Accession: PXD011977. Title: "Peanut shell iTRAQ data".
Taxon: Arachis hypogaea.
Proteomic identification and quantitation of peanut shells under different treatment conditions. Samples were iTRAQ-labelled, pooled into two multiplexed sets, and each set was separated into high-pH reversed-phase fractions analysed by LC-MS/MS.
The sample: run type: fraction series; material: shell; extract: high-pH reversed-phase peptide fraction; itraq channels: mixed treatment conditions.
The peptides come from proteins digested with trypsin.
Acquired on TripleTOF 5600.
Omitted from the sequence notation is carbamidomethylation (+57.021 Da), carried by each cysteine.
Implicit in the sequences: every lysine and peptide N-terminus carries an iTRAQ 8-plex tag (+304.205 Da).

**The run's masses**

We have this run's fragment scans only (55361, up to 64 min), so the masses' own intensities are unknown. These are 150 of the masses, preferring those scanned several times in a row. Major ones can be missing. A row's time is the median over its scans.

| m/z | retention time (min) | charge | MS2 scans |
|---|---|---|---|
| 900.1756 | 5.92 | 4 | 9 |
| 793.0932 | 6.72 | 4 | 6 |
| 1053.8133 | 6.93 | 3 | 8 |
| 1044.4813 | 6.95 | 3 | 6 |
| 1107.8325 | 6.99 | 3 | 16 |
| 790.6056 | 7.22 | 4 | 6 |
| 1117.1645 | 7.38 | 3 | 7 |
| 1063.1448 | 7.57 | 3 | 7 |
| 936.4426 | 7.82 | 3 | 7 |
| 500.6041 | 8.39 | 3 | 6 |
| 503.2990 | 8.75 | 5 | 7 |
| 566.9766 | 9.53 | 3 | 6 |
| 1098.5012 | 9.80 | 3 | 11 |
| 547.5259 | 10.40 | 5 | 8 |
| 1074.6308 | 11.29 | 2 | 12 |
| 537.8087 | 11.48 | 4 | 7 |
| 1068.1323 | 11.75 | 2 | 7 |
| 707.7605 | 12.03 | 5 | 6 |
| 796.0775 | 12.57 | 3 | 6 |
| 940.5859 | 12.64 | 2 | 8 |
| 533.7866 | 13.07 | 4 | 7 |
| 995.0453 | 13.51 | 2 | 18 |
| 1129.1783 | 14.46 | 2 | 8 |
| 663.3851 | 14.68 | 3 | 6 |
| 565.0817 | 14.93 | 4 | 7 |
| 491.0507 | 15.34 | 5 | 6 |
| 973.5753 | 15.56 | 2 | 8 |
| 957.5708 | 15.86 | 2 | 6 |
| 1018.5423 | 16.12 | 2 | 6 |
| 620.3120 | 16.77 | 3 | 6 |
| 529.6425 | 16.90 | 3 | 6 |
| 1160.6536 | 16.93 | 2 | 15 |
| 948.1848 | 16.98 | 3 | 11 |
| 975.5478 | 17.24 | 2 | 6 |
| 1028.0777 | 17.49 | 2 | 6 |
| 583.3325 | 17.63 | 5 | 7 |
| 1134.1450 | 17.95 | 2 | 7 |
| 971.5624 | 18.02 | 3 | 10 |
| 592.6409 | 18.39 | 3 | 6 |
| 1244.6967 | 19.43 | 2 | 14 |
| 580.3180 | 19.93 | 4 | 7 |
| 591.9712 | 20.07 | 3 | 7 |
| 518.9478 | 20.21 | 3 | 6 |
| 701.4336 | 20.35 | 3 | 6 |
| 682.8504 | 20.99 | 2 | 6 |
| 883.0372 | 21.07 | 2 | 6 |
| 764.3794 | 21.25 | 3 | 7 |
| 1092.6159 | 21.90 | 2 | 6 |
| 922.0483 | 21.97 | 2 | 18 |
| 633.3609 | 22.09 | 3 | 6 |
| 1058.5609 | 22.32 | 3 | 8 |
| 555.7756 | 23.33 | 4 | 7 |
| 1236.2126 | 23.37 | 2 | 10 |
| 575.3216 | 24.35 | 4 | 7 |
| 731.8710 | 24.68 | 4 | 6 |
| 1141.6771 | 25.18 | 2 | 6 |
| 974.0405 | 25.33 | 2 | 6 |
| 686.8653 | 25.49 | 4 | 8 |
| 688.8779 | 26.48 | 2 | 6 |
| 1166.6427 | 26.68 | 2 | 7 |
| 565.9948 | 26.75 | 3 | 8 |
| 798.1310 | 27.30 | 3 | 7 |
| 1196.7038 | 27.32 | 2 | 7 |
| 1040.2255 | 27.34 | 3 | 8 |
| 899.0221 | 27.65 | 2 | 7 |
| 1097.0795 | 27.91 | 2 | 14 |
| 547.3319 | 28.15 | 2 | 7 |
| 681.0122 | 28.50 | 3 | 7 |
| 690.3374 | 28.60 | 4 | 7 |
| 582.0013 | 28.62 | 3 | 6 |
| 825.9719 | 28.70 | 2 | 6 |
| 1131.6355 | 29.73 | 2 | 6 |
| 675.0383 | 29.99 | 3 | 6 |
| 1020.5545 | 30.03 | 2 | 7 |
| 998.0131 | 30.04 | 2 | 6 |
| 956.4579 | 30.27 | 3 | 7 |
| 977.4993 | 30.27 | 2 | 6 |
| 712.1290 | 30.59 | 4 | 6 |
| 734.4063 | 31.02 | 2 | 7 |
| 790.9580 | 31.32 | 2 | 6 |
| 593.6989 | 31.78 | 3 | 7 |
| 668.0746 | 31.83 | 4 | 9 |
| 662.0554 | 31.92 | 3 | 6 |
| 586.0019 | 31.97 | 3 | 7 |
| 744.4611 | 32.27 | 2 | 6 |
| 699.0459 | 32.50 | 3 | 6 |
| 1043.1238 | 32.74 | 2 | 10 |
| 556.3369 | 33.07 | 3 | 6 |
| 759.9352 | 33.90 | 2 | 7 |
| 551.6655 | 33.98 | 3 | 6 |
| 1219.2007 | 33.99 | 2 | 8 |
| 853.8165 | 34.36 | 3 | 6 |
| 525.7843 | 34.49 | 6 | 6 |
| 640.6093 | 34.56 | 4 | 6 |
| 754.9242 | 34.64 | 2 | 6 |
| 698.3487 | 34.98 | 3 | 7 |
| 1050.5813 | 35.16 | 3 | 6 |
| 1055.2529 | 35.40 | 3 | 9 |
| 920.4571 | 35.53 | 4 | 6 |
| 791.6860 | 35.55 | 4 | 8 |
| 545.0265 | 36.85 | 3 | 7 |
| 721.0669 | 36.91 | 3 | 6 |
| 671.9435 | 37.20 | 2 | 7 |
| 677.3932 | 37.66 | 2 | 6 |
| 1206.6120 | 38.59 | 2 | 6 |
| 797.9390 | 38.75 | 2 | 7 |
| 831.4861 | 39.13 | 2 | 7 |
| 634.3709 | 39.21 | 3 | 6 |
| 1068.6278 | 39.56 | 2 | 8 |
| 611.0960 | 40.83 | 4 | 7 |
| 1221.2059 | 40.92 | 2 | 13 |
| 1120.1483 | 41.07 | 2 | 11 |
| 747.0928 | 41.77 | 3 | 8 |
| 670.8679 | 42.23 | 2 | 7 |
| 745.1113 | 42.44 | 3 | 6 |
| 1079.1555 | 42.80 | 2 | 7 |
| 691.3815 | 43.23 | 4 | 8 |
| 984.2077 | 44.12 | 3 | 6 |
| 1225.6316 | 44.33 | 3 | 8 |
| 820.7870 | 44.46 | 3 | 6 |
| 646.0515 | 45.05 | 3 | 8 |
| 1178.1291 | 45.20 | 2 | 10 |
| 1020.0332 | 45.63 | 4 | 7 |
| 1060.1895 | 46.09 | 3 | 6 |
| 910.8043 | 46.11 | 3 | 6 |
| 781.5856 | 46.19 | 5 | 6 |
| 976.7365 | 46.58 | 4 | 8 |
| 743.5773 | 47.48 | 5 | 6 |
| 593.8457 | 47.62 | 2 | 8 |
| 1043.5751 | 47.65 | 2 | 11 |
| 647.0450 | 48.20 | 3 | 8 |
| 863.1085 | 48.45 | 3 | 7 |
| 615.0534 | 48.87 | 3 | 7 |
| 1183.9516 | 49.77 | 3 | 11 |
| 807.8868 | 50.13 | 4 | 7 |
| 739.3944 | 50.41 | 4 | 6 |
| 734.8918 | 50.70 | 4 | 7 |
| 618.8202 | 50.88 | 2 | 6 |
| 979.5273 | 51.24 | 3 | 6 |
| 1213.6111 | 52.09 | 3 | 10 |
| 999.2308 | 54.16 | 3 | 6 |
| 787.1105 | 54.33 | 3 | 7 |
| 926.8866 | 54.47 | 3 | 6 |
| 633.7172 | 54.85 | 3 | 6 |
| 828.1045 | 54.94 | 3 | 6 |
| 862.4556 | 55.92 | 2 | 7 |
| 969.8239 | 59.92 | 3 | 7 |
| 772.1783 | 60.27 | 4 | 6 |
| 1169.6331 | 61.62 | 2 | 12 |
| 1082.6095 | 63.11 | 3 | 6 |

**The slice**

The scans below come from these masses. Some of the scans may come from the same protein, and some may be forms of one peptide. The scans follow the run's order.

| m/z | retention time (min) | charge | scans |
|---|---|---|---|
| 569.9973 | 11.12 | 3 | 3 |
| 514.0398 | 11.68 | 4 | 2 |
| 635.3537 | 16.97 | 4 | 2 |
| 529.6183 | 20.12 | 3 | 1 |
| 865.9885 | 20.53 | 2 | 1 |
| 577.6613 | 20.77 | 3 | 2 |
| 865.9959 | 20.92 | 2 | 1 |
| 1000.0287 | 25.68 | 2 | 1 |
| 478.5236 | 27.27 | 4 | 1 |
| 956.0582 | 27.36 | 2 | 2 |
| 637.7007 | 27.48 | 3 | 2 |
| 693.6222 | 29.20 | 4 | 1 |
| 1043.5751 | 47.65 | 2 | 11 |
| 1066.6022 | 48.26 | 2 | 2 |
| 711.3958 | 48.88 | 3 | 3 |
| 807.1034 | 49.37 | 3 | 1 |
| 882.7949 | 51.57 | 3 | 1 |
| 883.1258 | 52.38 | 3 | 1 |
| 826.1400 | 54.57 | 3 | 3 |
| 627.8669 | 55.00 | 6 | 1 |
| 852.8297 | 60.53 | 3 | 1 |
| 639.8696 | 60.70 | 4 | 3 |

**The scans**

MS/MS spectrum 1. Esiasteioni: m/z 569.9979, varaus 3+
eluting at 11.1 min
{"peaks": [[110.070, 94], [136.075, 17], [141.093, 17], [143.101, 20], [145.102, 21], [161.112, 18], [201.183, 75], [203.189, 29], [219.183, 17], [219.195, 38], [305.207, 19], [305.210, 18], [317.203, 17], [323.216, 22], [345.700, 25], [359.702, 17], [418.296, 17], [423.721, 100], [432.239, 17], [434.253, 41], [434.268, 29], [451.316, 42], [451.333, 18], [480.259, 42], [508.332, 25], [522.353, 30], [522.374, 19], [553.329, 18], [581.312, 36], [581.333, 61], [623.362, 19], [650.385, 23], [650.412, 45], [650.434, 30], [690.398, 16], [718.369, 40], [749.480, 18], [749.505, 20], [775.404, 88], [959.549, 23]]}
Sequence: EFHGALVGAAK [firm, 99%]
Protein: UDP-glucose:glycoprotein glucosyltransferase (Ahy_A10g050686, A0A445BA60)
Fragment assignments: {"imm. H": 110.070, "whole tag": 305.210, "b5^2": 423.721, "b1": 434.253, "y1": 451.316, "b6^2": 480.259, "y2": 522.353, "a2": 553.329, "y4": 650.412, "b3": 718.369, "y5": 749.480, "b4": 775.404}

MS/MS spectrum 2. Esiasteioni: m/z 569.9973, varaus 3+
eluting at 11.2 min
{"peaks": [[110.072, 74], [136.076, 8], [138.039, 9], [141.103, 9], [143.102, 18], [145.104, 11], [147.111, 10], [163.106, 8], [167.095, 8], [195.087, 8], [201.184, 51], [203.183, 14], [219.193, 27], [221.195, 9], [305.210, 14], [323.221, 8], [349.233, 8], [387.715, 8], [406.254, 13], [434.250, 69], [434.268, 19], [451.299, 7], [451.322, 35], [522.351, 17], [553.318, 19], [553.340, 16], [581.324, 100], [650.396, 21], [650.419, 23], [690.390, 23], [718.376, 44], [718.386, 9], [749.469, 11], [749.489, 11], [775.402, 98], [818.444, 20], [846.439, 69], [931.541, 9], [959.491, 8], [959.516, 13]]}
Same precursor as scan 1 and at about the same time. Shared peaks include that scan's b1, b3, b4, y1, y2, y4 and y5.
Sequence: EFHGALVGAAK [firm, 99%]
Protein: UDP-glucose:glycoprotein glucosyltransferase (Ahy_A10g050686, A0A445BA60)
Fragment assignments: {"imm. H": 110.072, "HG internal": 195.087, "whole tag": 305.210, "a1": 406.254, "b1": 434.250, "y1": 451.322, "y2": 522.351, "a2": 553.340, "b2": 581.324, "y4": 650.419, "a3": 690.390, "b3": 718.386, "y5": 749.489, "b4": 775.402, "a5": 818.444, "b5": 846.439, "b6": 959.516}

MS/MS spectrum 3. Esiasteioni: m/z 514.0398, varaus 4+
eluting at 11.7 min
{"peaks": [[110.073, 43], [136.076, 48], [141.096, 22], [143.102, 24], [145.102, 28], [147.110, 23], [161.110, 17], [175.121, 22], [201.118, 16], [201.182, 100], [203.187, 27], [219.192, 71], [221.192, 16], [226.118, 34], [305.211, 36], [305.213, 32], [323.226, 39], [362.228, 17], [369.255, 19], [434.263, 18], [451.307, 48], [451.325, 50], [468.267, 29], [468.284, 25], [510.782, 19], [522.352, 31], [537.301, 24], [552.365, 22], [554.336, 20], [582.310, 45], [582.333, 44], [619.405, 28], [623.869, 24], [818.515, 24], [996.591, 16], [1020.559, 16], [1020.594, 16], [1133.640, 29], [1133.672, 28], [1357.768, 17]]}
Sequence: YNPQIISDNKPR [firm, 99%]
Protein: UDP-glucose:glycoprotein glucosyltransferase (Ahy_A10g050686, A0A445BA60)
Fragment assignments: {"imm. Y": 136.076, "y1": 175.121, "whole tag": 305.211, "b1": 468.284, "y6^2": 510.782, "b2": 582.310, "y8^2": 623.869, "y4": 818.515, "y6": 1020.559, "y7": 1133.672, "y9-17": 1357.768}

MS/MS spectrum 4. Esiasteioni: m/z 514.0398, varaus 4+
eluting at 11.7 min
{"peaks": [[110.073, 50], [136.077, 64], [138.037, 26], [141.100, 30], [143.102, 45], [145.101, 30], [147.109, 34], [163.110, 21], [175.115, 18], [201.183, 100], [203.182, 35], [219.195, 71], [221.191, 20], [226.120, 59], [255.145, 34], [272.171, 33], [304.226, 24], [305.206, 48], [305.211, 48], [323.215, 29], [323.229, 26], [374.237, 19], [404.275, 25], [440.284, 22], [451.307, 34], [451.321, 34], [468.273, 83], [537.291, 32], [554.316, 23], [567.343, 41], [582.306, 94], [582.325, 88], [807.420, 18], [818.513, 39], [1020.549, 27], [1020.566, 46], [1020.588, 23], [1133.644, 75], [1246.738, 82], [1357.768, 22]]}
The same precursor as scan 3 and at about the same time. Recurring here: that scan's b1, y4 and y6.
Sequence: YNPQIISDNKPR [firm, 99%]
Protein: UDP-glucose:glycoprotein glucosyltransferase (Ahy_A10g050686, A0A445BA60)
Fragment assignments: {"imm. Y": 136.077, "PQ internal": 226.120, "y2-17": 255.145, "y2": 272.171, "whole tag": 305.211, "a1": 440.284, "b1": 468.273, "a2": 554.316, "y7^2": 567.343, "b2": 582.325, "b4": 807.420, "y4": 818.513, "y6": 1020.566, "y7": 1133.644, "y8": 1246.738, "y9-17": 1357.768}

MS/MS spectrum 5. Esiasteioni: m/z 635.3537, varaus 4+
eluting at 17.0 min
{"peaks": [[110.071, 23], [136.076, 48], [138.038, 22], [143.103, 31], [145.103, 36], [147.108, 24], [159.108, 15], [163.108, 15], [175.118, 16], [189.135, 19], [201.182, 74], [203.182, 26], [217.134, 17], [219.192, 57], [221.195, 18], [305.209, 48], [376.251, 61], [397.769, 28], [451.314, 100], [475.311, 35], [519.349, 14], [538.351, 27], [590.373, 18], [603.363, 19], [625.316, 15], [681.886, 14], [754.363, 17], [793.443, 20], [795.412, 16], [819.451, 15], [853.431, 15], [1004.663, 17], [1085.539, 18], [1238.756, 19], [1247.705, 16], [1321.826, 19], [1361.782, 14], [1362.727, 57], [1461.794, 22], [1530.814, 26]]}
Sequence: GKPLAYTPFCDNN[Deamidated]K [tentative, 50%] / GKPLAYTPFCDN[Deamidated]NK [speculative, 15%] / GKPLAYTPFCDNNK isolated at M+1 [speculative, 15%]
Deamidation and a 13C precursor both add about 1 Da.
Protein: UDP-glucose:glycoprotein glucosyltransferase (Ahy_A10g050686, A0A445BA60), if the peptide is right
Fragment assignments for the leading candidate: {"imm. Y": 136.076, "whole tag": 305.209, "b2^2": 397.769, "y1": 451.314, "b5^2": 538.351, "y4": 795.412, "b4": 1004.663, "b6": 1238.756, "b7-18": 1321.826}

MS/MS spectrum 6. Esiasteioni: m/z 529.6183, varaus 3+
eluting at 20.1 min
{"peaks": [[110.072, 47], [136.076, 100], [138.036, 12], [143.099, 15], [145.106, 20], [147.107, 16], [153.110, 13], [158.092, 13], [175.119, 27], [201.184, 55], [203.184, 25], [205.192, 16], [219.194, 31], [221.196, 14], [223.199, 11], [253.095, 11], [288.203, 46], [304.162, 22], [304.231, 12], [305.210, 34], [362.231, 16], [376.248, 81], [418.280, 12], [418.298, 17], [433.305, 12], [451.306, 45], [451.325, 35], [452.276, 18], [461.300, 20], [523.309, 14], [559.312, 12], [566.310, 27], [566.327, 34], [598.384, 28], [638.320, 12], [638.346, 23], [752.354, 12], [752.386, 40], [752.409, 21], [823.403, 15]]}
Sequence: FNPLHDGVDLR [firm, 98%]
Protein: a variant or close relative of UDP-glucose:glycoprotein glucosyltransferase (Ahy_A10g050686, A0A445BA60)
Fragment assignments: {"imm. H": 110.072, "y1-17": 158.092, "y1": 175.119, "y2": 288.203, "whole tag": 305.210, "b1": 452.276, "y5": 559.312, "b2": 566.327}

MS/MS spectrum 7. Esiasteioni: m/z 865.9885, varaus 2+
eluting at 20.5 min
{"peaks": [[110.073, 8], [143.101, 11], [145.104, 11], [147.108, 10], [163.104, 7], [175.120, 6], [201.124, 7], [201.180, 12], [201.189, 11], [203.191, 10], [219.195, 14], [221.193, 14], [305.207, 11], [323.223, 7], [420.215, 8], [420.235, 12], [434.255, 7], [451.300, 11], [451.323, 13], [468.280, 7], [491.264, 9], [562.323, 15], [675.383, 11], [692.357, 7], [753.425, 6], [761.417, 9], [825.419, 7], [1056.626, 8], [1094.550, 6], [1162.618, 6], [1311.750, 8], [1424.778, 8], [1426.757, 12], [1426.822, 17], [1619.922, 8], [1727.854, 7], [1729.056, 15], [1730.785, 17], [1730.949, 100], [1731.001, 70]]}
Sequence: DAALASVNSFK [good, 90%]
Protein: HpcH/HpaI aldolase/citrate lyase domain-containing protein (Ahy_B04g069020, A0A444ZBE2)
Fragment assignments: {"b1": 420.235, "y1": 451.323, "b3": 562.323, "y10": 1311.750}

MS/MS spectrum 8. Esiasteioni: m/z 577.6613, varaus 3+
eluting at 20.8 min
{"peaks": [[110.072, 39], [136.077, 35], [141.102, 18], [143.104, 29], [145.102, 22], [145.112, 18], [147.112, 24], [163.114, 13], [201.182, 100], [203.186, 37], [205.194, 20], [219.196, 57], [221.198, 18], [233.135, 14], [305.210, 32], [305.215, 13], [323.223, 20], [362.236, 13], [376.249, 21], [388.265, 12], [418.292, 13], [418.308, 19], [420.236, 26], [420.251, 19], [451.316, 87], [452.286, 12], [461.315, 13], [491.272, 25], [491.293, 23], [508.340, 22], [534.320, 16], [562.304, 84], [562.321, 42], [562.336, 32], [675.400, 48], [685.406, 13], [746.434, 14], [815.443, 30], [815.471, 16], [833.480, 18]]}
The same neutral mass as scan 7, in a different charge state and at about the same time. Recurring here: scan 7's b1, b3 and y1.
Sequence: DAALASVNSFK [firm, 99%]
Protein: HpcH/HpaI aldolase/citrate lyase domain-containing protein (Ahy_B04g069020, A0A444ZBE2)
Fragment assignments: {"whole tag": 305.210, "b1": 420.236, "y1": 451.316, "b2": 491.272, "a3": 534.320, "b3": 562.321, "b4": 675.400, "y3": 685.406, "b5": 746.434, "b6-18": 815.443, "b6": 833.480}

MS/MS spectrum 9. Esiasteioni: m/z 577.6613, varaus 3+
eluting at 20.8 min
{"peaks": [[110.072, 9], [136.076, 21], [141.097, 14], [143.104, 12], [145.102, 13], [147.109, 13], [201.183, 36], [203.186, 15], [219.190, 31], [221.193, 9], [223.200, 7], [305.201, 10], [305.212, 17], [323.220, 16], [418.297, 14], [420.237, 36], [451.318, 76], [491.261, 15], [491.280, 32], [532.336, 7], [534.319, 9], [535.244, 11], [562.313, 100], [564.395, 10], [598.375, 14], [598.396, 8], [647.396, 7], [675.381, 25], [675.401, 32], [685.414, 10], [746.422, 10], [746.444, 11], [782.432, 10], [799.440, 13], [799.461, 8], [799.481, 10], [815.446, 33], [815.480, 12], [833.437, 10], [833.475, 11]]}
Same precursor as scan 8 and at about the same time. The peaks in common include scan 8's b1, b2, b3, b4, b5, b6, y1 and y3.
Sequence: DAALASVNSFK [firm, 99%]
Protein: HpcH/HpaI aldolase/citrate lyase domain-containing protein (Ahy_B04g069020, A0A444ZBE2)
Fragment assignments: {"whole tag": 305.212, "b1": 420.237, "y1": 451.318, "b2": 491.280, "a3": 534.319, "b3": 562.313, "y2": 598.396, "b4": 675.401, "y3": 685.414, "b5": 746.444, "y4-17": 782.432, "y4": 799.461, "b6-18": 815.446, "b6": 833.475}

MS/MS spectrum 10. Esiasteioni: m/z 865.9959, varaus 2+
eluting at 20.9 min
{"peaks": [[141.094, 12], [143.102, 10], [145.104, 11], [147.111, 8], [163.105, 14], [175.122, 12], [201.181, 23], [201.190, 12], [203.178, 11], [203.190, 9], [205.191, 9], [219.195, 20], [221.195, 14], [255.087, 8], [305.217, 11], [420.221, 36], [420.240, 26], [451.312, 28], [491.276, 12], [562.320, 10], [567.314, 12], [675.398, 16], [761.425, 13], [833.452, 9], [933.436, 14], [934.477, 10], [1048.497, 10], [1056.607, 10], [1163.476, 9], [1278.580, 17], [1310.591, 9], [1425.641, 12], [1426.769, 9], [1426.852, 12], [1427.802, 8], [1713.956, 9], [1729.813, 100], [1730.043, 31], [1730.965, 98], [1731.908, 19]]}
The same precursor as scan 7 and at about the same time. Recurring here: that scan's b1, b3 and y1.
Sequence: DAALASVNSFK [firm, 99%]
Protein: HpcH/HpaI aldolase/citrate lyase domain-containing protein (Ahy_B04g069020, A0A444ZBE2)
Fragment assignments: {"b1": 420.240, "y1": 451.312, "b2": 491.276, "b3": 562.320, "b4": 675.398, "b6": 833.452, "y7": 1056.607}

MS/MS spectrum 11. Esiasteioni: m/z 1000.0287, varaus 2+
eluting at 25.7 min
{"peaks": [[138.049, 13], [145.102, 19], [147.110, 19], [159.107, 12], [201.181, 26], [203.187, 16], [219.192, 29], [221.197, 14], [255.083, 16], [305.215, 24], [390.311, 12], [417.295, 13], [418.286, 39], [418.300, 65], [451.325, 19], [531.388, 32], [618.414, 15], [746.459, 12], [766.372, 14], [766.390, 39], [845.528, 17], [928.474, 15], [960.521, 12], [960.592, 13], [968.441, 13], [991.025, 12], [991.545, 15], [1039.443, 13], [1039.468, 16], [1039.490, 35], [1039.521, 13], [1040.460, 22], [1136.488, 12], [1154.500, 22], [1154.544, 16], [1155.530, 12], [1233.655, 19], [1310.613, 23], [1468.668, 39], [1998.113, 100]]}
Sequence: IISAGVN[Deamidated]ASDVNFSSGR [good, 95%]
Protein: Enoyl reductase (ER) domain-containing protein (Ahy_A10g049260, A0A445B6U9)
Fragment assignments: {"whole tag": 305.215, "b1": 418.300, "b2": 531.388, "b3": 618.414, "b5": 746.459, "y7": 766.390, "b6": 845.528, "y9": 968.441, "parent-18^2": 991.025, "y10": 1039.490, "y11-18": 1136.488, "y11": 1154.500, "b10": 1233.655, "y13": 1310.613, "y15": 1468.668}

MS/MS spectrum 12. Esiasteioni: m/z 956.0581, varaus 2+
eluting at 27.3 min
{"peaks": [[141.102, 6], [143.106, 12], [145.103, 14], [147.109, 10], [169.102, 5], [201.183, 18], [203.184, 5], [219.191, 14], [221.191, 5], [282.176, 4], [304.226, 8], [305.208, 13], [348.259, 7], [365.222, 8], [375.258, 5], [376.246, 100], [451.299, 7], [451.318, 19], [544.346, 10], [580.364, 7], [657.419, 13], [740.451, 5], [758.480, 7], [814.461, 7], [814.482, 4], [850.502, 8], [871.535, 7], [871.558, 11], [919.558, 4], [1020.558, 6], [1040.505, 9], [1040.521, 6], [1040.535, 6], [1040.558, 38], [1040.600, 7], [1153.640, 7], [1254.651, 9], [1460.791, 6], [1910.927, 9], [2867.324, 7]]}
Sequence: APAITLPESFEK [firm, 99%]
Protein: Enoyl reductase (ER) domain-containing protein (Ahy_A10g049260, A0A445B6U9)
Fragment assignments: {"a1": 348.259, "b1": 376.246, "y1": 451.318, "b3": 544.346, "y2": 580.364, "b4": 657.419, "b5-18": 740.451, "b5": 758.480, "y4": 814.461, "b6": 871.558, "y6": 1040.558, "y7": 1153.640, "b11": 1460.791}

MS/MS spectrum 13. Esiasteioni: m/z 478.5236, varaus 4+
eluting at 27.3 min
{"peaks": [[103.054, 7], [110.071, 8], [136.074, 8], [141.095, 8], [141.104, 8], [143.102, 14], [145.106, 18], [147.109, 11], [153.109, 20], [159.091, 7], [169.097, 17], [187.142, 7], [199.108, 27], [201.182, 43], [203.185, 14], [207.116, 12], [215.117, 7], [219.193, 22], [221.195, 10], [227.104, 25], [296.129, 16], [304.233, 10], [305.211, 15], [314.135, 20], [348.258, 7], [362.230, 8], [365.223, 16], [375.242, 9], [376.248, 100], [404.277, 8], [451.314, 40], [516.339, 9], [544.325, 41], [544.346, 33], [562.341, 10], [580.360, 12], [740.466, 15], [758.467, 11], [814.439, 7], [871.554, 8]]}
Same neutral mass as scan 12, at another charge and at about the same time. Shared peaks include scan 12's b1, b3, b5, b6, y1 and y2.
Sequence: APAITLPESFEK [firm, 99%]
Protein: Enoyl reductase (ER) domain-containing protein (Ahy_A10g049260, A0A445B6U9)
Fragment assignments: {"whole tag": 305.211, "PES internal": 314.135, "a1": 348.258, "b1": 376.248, "y1": 451.314, "a3": 516.339, "b3": 544.346, "y2-18": 562.341, "y2": 580.360, "b5-18": 740.466, "b5": 758.467, "b6": 871.554}

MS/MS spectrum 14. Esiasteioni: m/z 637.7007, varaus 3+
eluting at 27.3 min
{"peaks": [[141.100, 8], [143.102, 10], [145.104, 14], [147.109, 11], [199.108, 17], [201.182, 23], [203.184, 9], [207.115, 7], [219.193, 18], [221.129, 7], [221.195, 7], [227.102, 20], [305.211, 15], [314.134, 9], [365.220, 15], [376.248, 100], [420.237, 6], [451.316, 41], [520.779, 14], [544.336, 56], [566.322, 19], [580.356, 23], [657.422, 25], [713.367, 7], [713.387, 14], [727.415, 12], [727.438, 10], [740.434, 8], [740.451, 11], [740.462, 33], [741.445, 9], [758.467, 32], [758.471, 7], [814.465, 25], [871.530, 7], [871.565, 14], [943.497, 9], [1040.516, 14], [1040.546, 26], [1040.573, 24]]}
The same neutral mass as scan 13, in a different charge state and at about the same time. Shared peaks include that scan's b1, b3, b5, b6, y1 and y2.
Sequence: APAITLPESFEK [firm, 99%]
Protein: Enoyl reductase (ER) domain-containing protein (Ahy_A10g049260, A0A445B6U9)
Fragment assignments: {"PE-28 internal": 199.108, "PE internal": 227.102, "whole tag": 305.211, "PES internal": 314.134, "b1": 376.248, "y1": 451.316, "y6^2": 520.779, "b3": 544.336, "y2": 580.356, "b4": 657.422, "y3": 727.438, "b5-18": 740.462, "b5": 758.471, "y4": 814.465, "b6": 871.565, "y5": 943.497, "y6": 1040.546}

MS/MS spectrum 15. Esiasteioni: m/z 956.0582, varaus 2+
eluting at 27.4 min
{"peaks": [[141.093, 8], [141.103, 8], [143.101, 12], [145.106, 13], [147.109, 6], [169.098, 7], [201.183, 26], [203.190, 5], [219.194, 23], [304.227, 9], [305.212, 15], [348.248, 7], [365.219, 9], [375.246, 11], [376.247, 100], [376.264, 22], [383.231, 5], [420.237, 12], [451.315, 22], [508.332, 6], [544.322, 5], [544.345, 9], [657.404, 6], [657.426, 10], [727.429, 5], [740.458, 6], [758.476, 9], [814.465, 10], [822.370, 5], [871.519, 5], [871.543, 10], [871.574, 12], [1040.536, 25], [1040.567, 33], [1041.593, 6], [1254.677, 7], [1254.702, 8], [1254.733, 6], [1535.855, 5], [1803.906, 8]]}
The same precursor as scan 12 and at about the same time. The peaks in common include scan 12's b1, b3, b4, b5, b6, y1, y4 and y6.
Sequence: APAITLPESFEK [firm, 99%]
Protein: Enoyl reductase (ER) domain-containing protein (Ahy_A10g049260, A0A445B6U9)
Fragment assignments: {"PA-28 internal": 141.103, "PA internal": 169.098, "whole tag": 305.212, "a1": 348.248, "b1": 376.247, "PAIT internal": 383.231, "y1": 451.315, "b3": 544.345, "b4": 657.426, "y3": 727.429, "b5-18": 740.458, "b5": 758.476, "y4": 814.465, "b6": 871.543, "y6": 1040.567, "y8": 1254.677, "y11": 1535.855}

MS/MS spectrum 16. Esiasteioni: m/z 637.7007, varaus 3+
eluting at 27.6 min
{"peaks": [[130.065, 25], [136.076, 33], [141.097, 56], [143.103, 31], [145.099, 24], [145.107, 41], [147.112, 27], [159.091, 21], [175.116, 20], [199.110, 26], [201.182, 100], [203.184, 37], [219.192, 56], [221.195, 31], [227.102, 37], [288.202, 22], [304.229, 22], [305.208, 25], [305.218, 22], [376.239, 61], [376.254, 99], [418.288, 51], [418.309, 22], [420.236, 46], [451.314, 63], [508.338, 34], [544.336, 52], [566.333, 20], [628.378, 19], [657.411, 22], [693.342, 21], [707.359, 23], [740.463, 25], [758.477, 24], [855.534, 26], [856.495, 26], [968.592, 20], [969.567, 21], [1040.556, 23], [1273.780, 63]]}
Same precursor as scan 14 and at about the same time. Shared peaks include scan 14's b1, b3, b4, b5, y1 and y6.
Sequence: APAITLPESFEK [firm, 99%]
Protein: Enoyl reductase (ER) domain-containing protein (Ahy_A10g049260, A0A445B6U9)
Fragment assignments: {"b1": 376.254, "y1": 451.314, "b3": 544.336, "b4": 657.411, "b5-18": 740.463, "b5": 758.477, "b7": 968.592, "y6": 1040.556}

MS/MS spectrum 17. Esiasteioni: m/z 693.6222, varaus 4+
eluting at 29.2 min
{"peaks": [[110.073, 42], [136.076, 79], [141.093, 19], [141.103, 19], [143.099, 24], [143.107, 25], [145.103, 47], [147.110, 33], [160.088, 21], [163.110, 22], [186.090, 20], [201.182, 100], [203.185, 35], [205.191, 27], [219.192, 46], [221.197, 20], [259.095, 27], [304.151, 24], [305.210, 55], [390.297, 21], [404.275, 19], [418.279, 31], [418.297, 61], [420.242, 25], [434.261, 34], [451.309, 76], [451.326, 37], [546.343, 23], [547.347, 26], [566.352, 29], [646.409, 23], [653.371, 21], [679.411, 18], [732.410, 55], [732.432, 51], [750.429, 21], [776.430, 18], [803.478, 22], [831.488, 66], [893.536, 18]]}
Sequence: IQEGVYFGQINSHTDVLDK [good, 90%]
Protein: UDP-glucose:glycoprotein glucosyltransferase (Ahy_A10g050686, A0A445BA60)
Fragment assignments: {"imm. H": 110.073, "imm. Y": 136.076, "a1": 390.297, "b1": 418.297, "y1": 451.326, "y2": 566.352, "b4": 732.410, "b5": 831.488, "y5": 893.536}

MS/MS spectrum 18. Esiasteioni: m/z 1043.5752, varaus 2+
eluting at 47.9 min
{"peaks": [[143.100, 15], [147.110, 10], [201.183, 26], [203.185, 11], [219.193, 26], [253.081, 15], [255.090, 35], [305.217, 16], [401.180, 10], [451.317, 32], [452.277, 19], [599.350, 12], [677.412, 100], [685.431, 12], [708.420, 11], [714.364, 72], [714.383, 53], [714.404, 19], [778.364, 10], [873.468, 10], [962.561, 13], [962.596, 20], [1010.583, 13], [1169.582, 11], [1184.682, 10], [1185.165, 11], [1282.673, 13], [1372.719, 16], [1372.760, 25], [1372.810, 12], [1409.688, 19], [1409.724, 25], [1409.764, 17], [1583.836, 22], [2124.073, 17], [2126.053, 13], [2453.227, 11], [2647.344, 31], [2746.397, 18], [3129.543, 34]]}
Sequence: HYSSGRLVKDCR [speculative, 30%] / TVTADIGRIFCPK [speculative, 5%]
The fragments do not clearly separate these candidates.
Fragment assignments for the leading candidate: no ion series assigned

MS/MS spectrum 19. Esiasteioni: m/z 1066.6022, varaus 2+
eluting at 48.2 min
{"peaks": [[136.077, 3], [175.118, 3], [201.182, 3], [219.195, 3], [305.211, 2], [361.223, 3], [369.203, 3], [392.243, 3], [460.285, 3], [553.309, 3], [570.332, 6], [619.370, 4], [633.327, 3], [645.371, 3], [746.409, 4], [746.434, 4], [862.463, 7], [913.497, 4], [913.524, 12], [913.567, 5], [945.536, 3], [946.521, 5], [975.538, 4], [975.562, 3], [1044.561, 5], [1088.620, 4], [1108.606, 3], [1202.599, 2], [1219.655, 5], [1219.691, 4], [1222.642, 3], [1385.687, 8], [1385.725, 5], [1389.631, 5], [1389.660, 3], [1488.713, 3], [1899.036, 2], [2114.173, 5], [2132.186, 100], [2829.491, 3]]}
Sequence: SNLNEILMPVFPGQLR [firm, 99%]
Protein: UDP-glucose:glycoprotein glucosyltransferase (Ahy_A10g050686, A0A445BA60)
Fragment assignments: {"y1": 175.118, "whole tag": 305.211, "b1": 392.243, "y5-17": 553.309, "y5": 570.332, "b3": 619.370, "b5": 862.463, "y8": 913.524, "b6": 975.538, "y9": 1044.561, "b7": 1088.620, "b8": 1219.655, "parent": 2132.186}
Likely co-fragmented peptide: EAQLAQYNYILVVGEQEAETGQVSVR, 3+, precursor 1066.90. Ions: y4 460.285, y7 746.409, b4 746.434, b9 1385.687, y13 1389.660

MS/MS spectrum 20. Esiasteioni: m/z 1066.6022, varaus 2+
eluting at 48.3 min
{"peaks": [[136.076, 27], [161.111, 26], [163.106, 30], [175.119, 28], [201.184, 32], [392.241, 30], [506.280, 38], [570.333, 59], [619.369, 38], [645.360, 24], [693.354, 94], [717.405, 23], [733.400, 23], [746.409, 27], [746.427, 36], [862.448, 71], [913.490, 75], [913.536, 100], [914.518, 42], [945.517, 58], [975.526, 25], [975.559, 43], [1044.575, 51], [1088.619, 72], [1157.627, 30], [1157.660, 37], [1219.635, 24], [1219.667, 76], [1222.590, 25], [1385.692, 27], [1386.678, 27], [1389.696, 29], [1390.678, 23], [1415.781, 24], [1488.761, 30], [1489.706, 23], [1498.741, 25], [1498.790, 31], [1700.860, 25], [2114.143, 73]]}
The same precursor as scan 19 and at about the same time. Shared peaks include scan 19's b5, b6, b7, b8, y1, y5, y8 and y9.
Sequence: SNLNEILMPVFPGQLR [firm, 99%]
Protein: UDP-glucose:glycoprotein glucosyltransferase (Ahy_A10g050686, A0A445BA60)
Fragment assignments: {"y1": 175.119, "b1": 392.241, "b2": 506.280, "y5": 570.333, "b3": 619.369, "y6": 717.405, "b4": 733.400, "b5": 862.448, "y8": 913.536, "b6": 975.526, "y9": 1044.575, "b7": 1088.619, "y10": 1157.660, "b8": 1219.667, "b10": 1415.781}
Likely co-fragmented peptide: EAQLAQYNYILVVGEQEAETGQVSVR, 3+, precursor 1066.90. Ions: y6 645.360, y7 746.409, b4 746.427, b9 1385.692

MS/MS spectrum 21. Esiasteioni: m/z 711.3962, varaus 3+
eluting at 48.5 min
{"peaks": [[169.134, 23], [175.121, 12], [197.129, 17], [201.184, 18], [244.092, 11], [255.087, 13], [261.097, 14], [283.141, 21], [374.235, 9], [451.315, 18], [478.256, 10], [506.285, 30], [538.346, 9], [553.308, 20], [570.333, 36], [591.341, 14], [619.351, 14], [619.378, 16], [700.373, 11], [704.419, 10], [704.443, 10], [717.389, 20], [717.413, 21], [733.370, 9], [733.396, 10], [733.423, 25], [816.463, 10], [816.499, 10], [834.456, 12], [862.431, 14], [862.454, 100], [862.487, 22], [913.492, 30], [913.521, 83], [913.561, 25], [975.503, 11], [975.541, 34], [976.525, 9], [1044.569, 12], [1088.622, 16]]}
Same neutral mass as scan 19, at another charge and at about the same time. The peaks in common include that scan's b3, b5, b6, b7, y1, y5, y8 and y9.
Sequence: SNLNEILMPVFPGQLR [firm, 99%]
Protein: UDP-glucose:glycoprotein glucosyltransferase (Ahy_A10g050686, A0A445BA60)
Fragment assignments: {"PV-28 internal": 169.134, "y1": 175.121, "PV internal": 197.129, "NE internal": 244.092, "PGQ internal": 283.141, "b2": 506.285, "y5-17": 553.308, "y5": 570.333, "b3": 619.378, "y6-17": 700.373, "y6": 717.413, "b4": 733.423, "y7": 816.463, "a5": 834.456, "b5": 862.454, "y8": 913.521, "b6": 975.541, "y9": 1044.569, "b7": 1088.622}

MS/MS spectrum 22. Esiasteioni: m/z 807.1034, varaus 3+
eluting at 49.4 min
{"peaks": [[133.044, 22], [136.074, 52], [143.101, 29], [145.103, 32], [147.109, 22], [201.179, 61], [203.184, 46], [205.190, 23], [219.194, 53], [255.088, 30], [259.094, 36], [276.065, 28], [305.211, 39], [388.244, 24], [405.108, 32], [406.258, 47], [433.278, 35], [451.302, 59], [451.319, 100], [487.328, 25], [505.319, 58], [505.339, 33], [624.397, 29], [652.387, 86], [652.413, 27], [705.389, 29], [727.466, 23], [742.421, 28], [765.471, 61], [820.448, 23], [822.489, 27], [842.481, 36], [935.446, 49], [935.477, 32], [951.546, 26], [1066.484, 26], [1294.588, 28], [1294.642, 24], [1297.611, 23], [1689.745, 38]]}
Sequence: QTNTADMLDLAVDYIK [good, 90%]
Protein: BHLH domain-containing protein (Ahy_B08g094267, A0A444Y8E6)
Fragment assignments: {"imm. Y": 136.074, "whole tag": 305.211, "b1": 433.278, "y1": 451.319, "y3": 727.466, "b5": 820.448, "b6": 935.477, "b9": 1294.642}

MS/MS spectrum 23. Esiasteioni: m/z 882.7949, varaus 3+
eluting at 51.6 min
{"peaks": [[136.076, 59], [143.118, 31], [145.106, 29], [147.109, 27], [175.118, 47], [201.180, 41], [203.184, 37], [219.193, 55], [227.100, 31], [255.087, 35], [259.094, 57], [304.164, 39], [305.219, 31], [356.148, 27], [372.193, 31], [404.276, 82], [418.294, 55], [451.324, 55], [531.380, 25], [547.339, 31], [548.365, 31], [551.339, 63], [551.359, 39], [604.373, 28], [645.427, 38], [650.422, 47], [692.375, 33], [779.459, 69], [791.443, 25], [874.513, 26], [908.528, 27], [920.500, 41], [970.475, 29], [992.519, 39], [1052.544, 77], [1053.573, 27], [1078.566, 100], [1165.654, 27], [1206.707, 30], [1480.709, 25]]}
Sequence: VFVEESGISDSLSAEQFLVER isolated at M+1 [firm, 99%]
Protein: glycerol-1-phosphatase (Ahy_B01g055084, A0A445AV48)
Fragment assignments: {"y1": 175.118, "y2": 304.164, "b1": 404.276, "b2": 551.359, "b3": 650.422, "b4": 779.459, "y6": 791.443, "y7": 920.500, "b7": 1052.544, "y9": 1078.566, "b8": 1165.654, "y13": 1480.709}

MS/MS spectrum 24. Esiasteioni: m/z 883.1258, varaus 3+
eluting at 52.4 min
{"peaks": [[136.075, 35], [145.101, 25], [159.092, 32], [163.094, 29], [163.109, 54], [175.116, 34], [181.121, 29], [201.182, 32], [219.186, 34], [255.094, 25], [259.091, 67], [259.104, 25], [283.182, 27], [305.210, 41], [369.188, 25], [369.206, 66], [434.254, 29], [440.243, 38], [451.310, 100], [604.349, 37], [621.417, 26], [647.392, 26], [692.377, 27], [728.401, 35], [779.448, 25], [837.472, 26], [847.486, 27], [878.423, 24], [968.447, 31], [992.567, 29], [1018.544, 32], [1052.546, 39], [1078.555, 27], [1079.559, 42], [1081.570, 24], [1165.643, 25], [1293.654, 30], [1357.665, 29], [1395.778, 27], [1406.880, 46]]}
Sequence: VFVEESGISDSLSAEQFLVER isolated at M+2 [fair, 70%]
Protein: glycerol-1-phosphatase (Ahy_B01g055084, A0A445AV48), if the peptide is right
Fragment assignments: {"y1": 175.116, "whole tag": 305.210, "b4": 779.448, "b7": 1052.546, "y9": 1078.555, "y9 isotope": 1079.559, "b8": 1165.643}

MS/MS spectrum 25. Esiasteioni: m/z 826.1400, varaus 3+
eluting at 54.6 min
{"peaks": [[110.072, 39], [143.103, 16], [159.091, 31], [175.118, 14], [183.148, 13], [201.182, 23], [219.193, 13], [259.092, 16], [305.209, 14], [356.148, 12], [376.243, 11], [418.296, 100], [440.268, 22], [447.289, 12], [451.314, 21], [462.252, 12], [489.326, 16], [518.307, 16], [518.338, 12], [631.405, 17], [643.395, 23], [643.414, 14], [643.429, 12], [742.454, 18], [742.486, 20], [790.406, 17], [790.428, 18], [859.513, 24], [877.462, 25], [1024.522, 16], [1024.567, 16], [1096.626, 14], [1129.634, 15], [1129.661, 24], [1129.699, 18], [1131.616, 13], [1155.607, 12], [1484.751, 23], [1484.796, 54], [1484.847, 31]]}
Sequence: IPQVHLPEEPFLQVVSALR [good, 90%]
Protein: Reticulon-like protein (Ahy_B04g073759, A0A444ZRC8)
Fragment assignments: {"imm. H": 110.072, "y1": 175.118, "whole tag": 305.209, "b1": 418.296, "b5^2": 440.268, "b3": 643.414, "b4": 742.486, "y10": 1129.661, "y13": 1484.796}

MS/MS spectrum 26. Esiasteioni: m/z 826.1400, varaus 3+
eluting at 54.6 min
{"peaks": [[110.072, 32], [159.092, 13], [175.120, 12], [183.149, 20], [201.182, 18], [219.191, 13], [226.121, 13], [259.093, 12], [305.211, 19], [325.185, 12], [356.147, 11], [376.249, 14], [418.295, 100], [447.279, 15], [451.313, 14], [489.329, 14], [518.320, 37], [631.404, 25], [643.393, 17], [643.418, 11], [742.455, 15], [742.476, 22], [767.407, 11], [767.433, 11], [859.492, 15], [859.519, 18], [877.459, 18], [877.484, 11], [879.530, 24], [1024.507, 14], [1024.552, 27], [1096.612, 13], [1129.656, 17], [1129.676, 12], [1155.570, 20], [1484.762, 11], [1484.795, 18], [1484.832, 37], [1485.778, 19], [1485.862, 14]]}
Same precursor as scan 25 and at about the same time. Shared peaks include scan 25's b1, b3, b4, y1, y10 and y13.
Sequence: IPQVHLPEEPFLQVVSALR [good, 90%]
Protein: Reticulon-like protein (Ahy_B04g073759, A0A444ZRC8)
Fragment assignments: {"imm. H": 110.072, "y1": 175.120, "whole tag": 305.211, "PQV internal": 325.185, "PEE internal": 356.147, "b1": 418.295, "b3": 643.418, "b4": 742.476, "b5": 879.530, "y10": 1129.676, "y13": 1484.795}

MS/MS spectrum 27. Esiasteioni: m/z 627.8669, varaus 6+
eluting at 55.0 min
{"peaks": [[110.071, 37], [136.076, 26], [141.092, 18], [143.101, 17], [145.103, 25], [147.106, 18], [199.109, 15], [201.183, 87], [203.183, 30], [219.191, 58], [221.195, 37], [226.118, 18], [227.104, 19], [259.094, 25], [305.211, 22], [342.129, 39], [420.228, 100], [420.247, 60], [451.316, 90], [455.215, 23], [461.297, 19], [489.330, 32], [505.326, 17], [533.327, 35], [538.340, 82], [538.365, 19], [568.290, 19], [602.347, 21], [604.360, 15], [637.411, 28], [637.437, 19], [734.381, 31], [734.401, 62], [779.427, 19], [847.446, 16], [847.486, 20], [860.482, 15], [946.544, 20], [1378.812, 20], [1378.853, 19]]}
Sequence: DLSNLVKPEDIITSEHLTTLLAIVSK [good, 90%]
Protein: V-type proton ATPase subunit C (Ahy_B06g084560, A0A444YS81)
Fragment assignments: {"imm. H": 110.071, "whole tag": 305.211, "PED internal": 342.129, "b1": 420.247, "y1": 451.316, "PEDI internal": 455.215, "a2": 505.326, "b2": 533.327, "y2": 538.340, "b3-18": 602.347, "y3": 637.411, "b4": 734.401, "b5": 847.486, "b10^2": 860.482, "b6": 946.544, "b7": 1378.853}

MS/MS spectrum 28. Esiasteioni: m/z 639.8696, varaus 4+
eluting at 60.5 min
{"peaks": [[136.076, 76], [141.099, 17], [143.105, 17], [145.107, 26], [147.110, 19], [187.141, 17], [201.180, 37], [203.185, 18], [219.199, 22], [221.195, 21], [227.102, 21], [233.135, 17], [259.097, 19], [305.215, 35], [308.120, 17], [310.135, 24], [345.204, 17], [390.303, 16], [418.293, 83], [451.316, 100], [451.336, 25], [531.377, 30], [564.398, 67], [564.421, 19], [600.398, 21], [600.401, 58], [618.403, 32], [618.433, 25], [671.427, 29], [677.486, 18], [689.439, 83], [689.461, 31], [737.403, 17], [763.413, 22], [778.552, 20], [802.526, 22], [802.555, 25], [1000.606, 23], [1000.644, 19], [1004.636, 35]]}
Sequence: LLSALESISGYNPETLLK [firm, 99%]
Protein: CNH domain-containing protein (Ahy_Scaffold1g106769, A0A444WS48)
Fragment assignments: {"imm. Y": 136.076, "PE internal": 227.102, "SGY internal": 308.120, "a1": 390.303, "b1": 418.293, "y1": 451.316, "b2": 531.377, "y2": 564.398, "b3-18": 600.401, "b3": 618.403, "b4-18": 671.427, "y3": 677.486, "b4": 689.439, "b5": 802.526, "b7-18": 1000.606, "y6": 1004.636}

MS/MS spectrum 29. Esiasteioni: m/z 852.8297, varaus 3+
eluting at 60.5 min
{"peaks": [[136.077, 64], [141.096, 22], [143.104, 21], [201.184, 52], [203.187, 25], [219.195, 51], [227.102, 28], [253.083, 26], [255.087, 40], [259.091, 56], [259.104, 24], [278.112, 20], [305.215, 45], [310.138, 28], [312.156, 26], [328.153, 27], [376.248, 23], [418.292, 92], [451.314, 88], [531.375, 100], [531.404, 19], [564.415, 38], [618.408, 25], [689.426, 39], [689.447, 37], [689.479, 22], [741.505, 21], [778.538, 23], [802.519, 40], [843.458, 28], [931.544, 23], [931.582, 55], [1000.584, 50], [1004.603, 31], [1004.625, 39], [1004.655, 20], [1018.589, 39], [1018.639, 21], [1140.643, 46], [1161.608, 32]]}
The same neutral mass as scan 28, in a different charge state and at about the same time. Shared peaks include scan 28's b1, b2, b3, b4, b5, y1 and y6.
Sequence: LLSALESISGYNPETLLK [firm, 99%]
Protein: CNH domain-containing protein (Ahy_Scaffold1g106769, A0A444WS48)
Fragment assignments: {"imm. Y": 136.077, "PE internal": 227.102, "YN internal": 278.112, "b1": 418.292, "y1": 451.314, "b2": 531.375, "b3": 618.408, "b4": 689.447, "y4": 778.538, "b5": 802.519, "b6": 931.582, "b7-18": 1000.584, "y6": 1004.625, "b7": 1018.589}

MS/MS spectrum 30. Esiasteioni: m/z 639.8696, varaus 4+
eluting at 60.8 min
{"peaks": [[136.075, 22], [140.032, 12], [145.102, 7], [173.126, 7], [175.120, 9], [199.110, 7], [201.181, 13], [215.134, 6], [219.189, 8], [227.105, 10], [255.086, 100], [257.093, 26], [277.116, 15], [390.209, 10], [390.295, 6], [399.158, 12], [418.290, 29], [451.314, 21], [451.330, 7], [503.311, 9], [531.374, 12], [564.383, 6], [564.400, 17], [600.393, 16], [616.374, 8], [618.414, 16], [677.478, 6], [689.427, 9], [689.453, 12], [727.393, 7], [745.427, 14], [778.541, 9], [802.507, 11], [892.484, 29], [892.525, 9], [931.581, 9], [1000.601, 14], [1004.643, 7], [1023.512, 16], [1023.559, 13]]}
The same precursor as scan 28 and at about the same time. The peaks in common include that scan's b1, b2, b3, b4, y1, y2, y3 and y6.
Sequence: LLSALESISGYNPETLLK [firm, 99%]
Protein: CNH domain-containing protein (Ahy_Scaffold1g106769, A0A444WS48)
Fragment assignments: {"imm. Y": 136.075, "a1": 390.295, "b1": 418.290, "y1": 451.314, "b2": 531.374, "y2": 564.400, "b3-18": 600.393, "b3": 618.414, "y3": 677.478, "b4": 689.453, "y4": 778.541, "b6": 931.581, "b7-18": 1000.601, "y6": 1004.643}

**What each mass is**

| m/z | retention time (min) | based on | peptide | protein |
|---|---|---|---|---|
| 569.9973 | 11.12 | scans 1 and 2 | EFHGALVGAAK | UDP-glucose:glycoprotein glucosyltransferase (A0A445BA60) |
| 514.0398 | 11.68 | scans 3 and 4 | YNPQIISDNKPR | UDP-glucose:glycoprotein glucosyltransferase (A0A445BA60) |
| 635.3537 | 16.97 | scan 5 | GKPLAYTPFCDNN[Deamidated]K (uncertain) | UDP-glucose:glycoprotein glucosyltransferase (A0A445BA60), if the peptide is right |
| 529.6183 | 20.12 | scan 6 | FNPLHDGVDLR | a variant or close relative of UDP-glucose:glycoprotein glucosyltransferase (A0A445BA60) |
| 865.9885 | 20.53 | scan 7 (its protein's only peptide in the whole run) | DAALASVNSFK | HpcH/HpaI aldolase/citrate lyase domain-containing protein (A0A444ZBE2) (rests on one peptide) |
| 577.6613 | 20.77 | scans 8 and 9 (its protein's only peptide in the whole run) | DAALASVNSFK | HpcH/HpaI aldolase/citrate lyase domain-containing protein (A0A444ZBE2) (rests on one peptide) |
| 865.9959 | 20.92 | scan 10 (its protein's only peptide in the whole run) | DAALASVNSFK | HpcH/HpaI aldolase/citrate lyase domain-containing protein (A0A444ZBE2) (rests on one peptide) |
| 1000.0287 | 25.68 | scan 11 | IISAGVN[Deamidated]ASDVNFSSGR | Enoyl reductase (ER) domain-containing protein (A0A445B6U9) |
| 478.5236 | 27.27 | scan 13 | APAITLPESFEK | Enoyl reductase (ER) domain-containing protein (A0A445B6U9) |
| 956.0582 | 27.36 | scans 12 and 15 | APAITLPESFEK | Enoyl reductase (ER) domain-containing protein (A0A445B6U9) |
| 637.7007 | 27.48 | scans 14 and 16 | APAITLPESFEK | Enoyl reductase (ER) domain-containing protein (A0A445B6U9) |
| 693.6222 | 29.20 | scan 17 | IQEGVYFGQINSHTDVLDK | UDP-glucose:glycoprotein glucosyltransferase (A0A445BA60) |
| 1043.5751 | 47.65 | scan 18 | HYSSGRLVKDCR (only a guess) | - |
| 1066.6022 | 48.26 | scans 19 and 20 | SNLNEILMPVFPGQLR | UDP-glucose:glycoprotein glucosyltransferase (A0A445BA60) |
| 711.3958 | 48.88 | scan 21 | SNLNEILMPVFPGQLR | UDP-glucose:glycoprotein glucosyltransferase (A0A445BA60) |
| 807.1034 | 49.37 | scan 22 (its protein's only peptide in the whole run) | QTNTADMLDLAVDYIK | BHLH domain-containing protein (A0A444Y8E6) (rests on one peptide) |
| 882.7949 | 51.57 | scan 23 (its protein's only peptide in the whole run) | VFVEESGISDSLSAEQFLVER isolated at M+1 | glycerol-1-phosphatase (A0A445AV48) (rests on one peptide) |
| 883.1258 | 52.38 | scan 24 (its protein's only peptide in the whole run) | VFVEESGISDSLSAEQFLVER isolated at M+2 (uncertain) | glycerol-1-phosphatase (A0A445AV48), if the peptide is right (rests on one peptide) |
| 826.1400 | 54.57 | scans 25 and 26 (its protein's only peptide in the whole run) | IPQVHLPEEPFLQVVSALR | Reticulon-like protein (A0A444ZRC8) (rests on one peptide) |
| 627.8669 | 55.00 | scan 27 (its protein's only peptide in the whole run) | DLSNLVKPEDIITSEHLTTLLAIVSK | V-type proton ATPase subunit C (A0A444YS81) (rests on one peptide) |
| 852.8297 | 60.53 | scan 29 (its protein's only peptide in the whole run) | LLSALESISGYNPETLLK | CNH domain-containing protein (A0A444WS48) (rests on one peptide) |
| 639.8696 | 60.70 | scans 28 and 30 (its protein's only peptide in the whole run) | LLSALESISGYNPETLLK | CNH domain-containing protein (A0A444WS48) (rests on one peptide) |

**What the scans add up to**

- Scans 1, 2, 3, 4, 6, 17, 19, 20 and 21: 5 peptides of UDP-glucose:glycoprotein glucosyltransferase (Ahy_A10g050686, A0A445BA60) or of its close relatives. Scan 5 may belong here too.
- Scans 11, 12, 13, 14, 15 and 16: 2 peptides of Enoyl reductase (ER) domain-containing protein (Ahy_A10g049260, A0A445B6U9). These scans cover residues 278-289 and 323-339 of its 633 residues.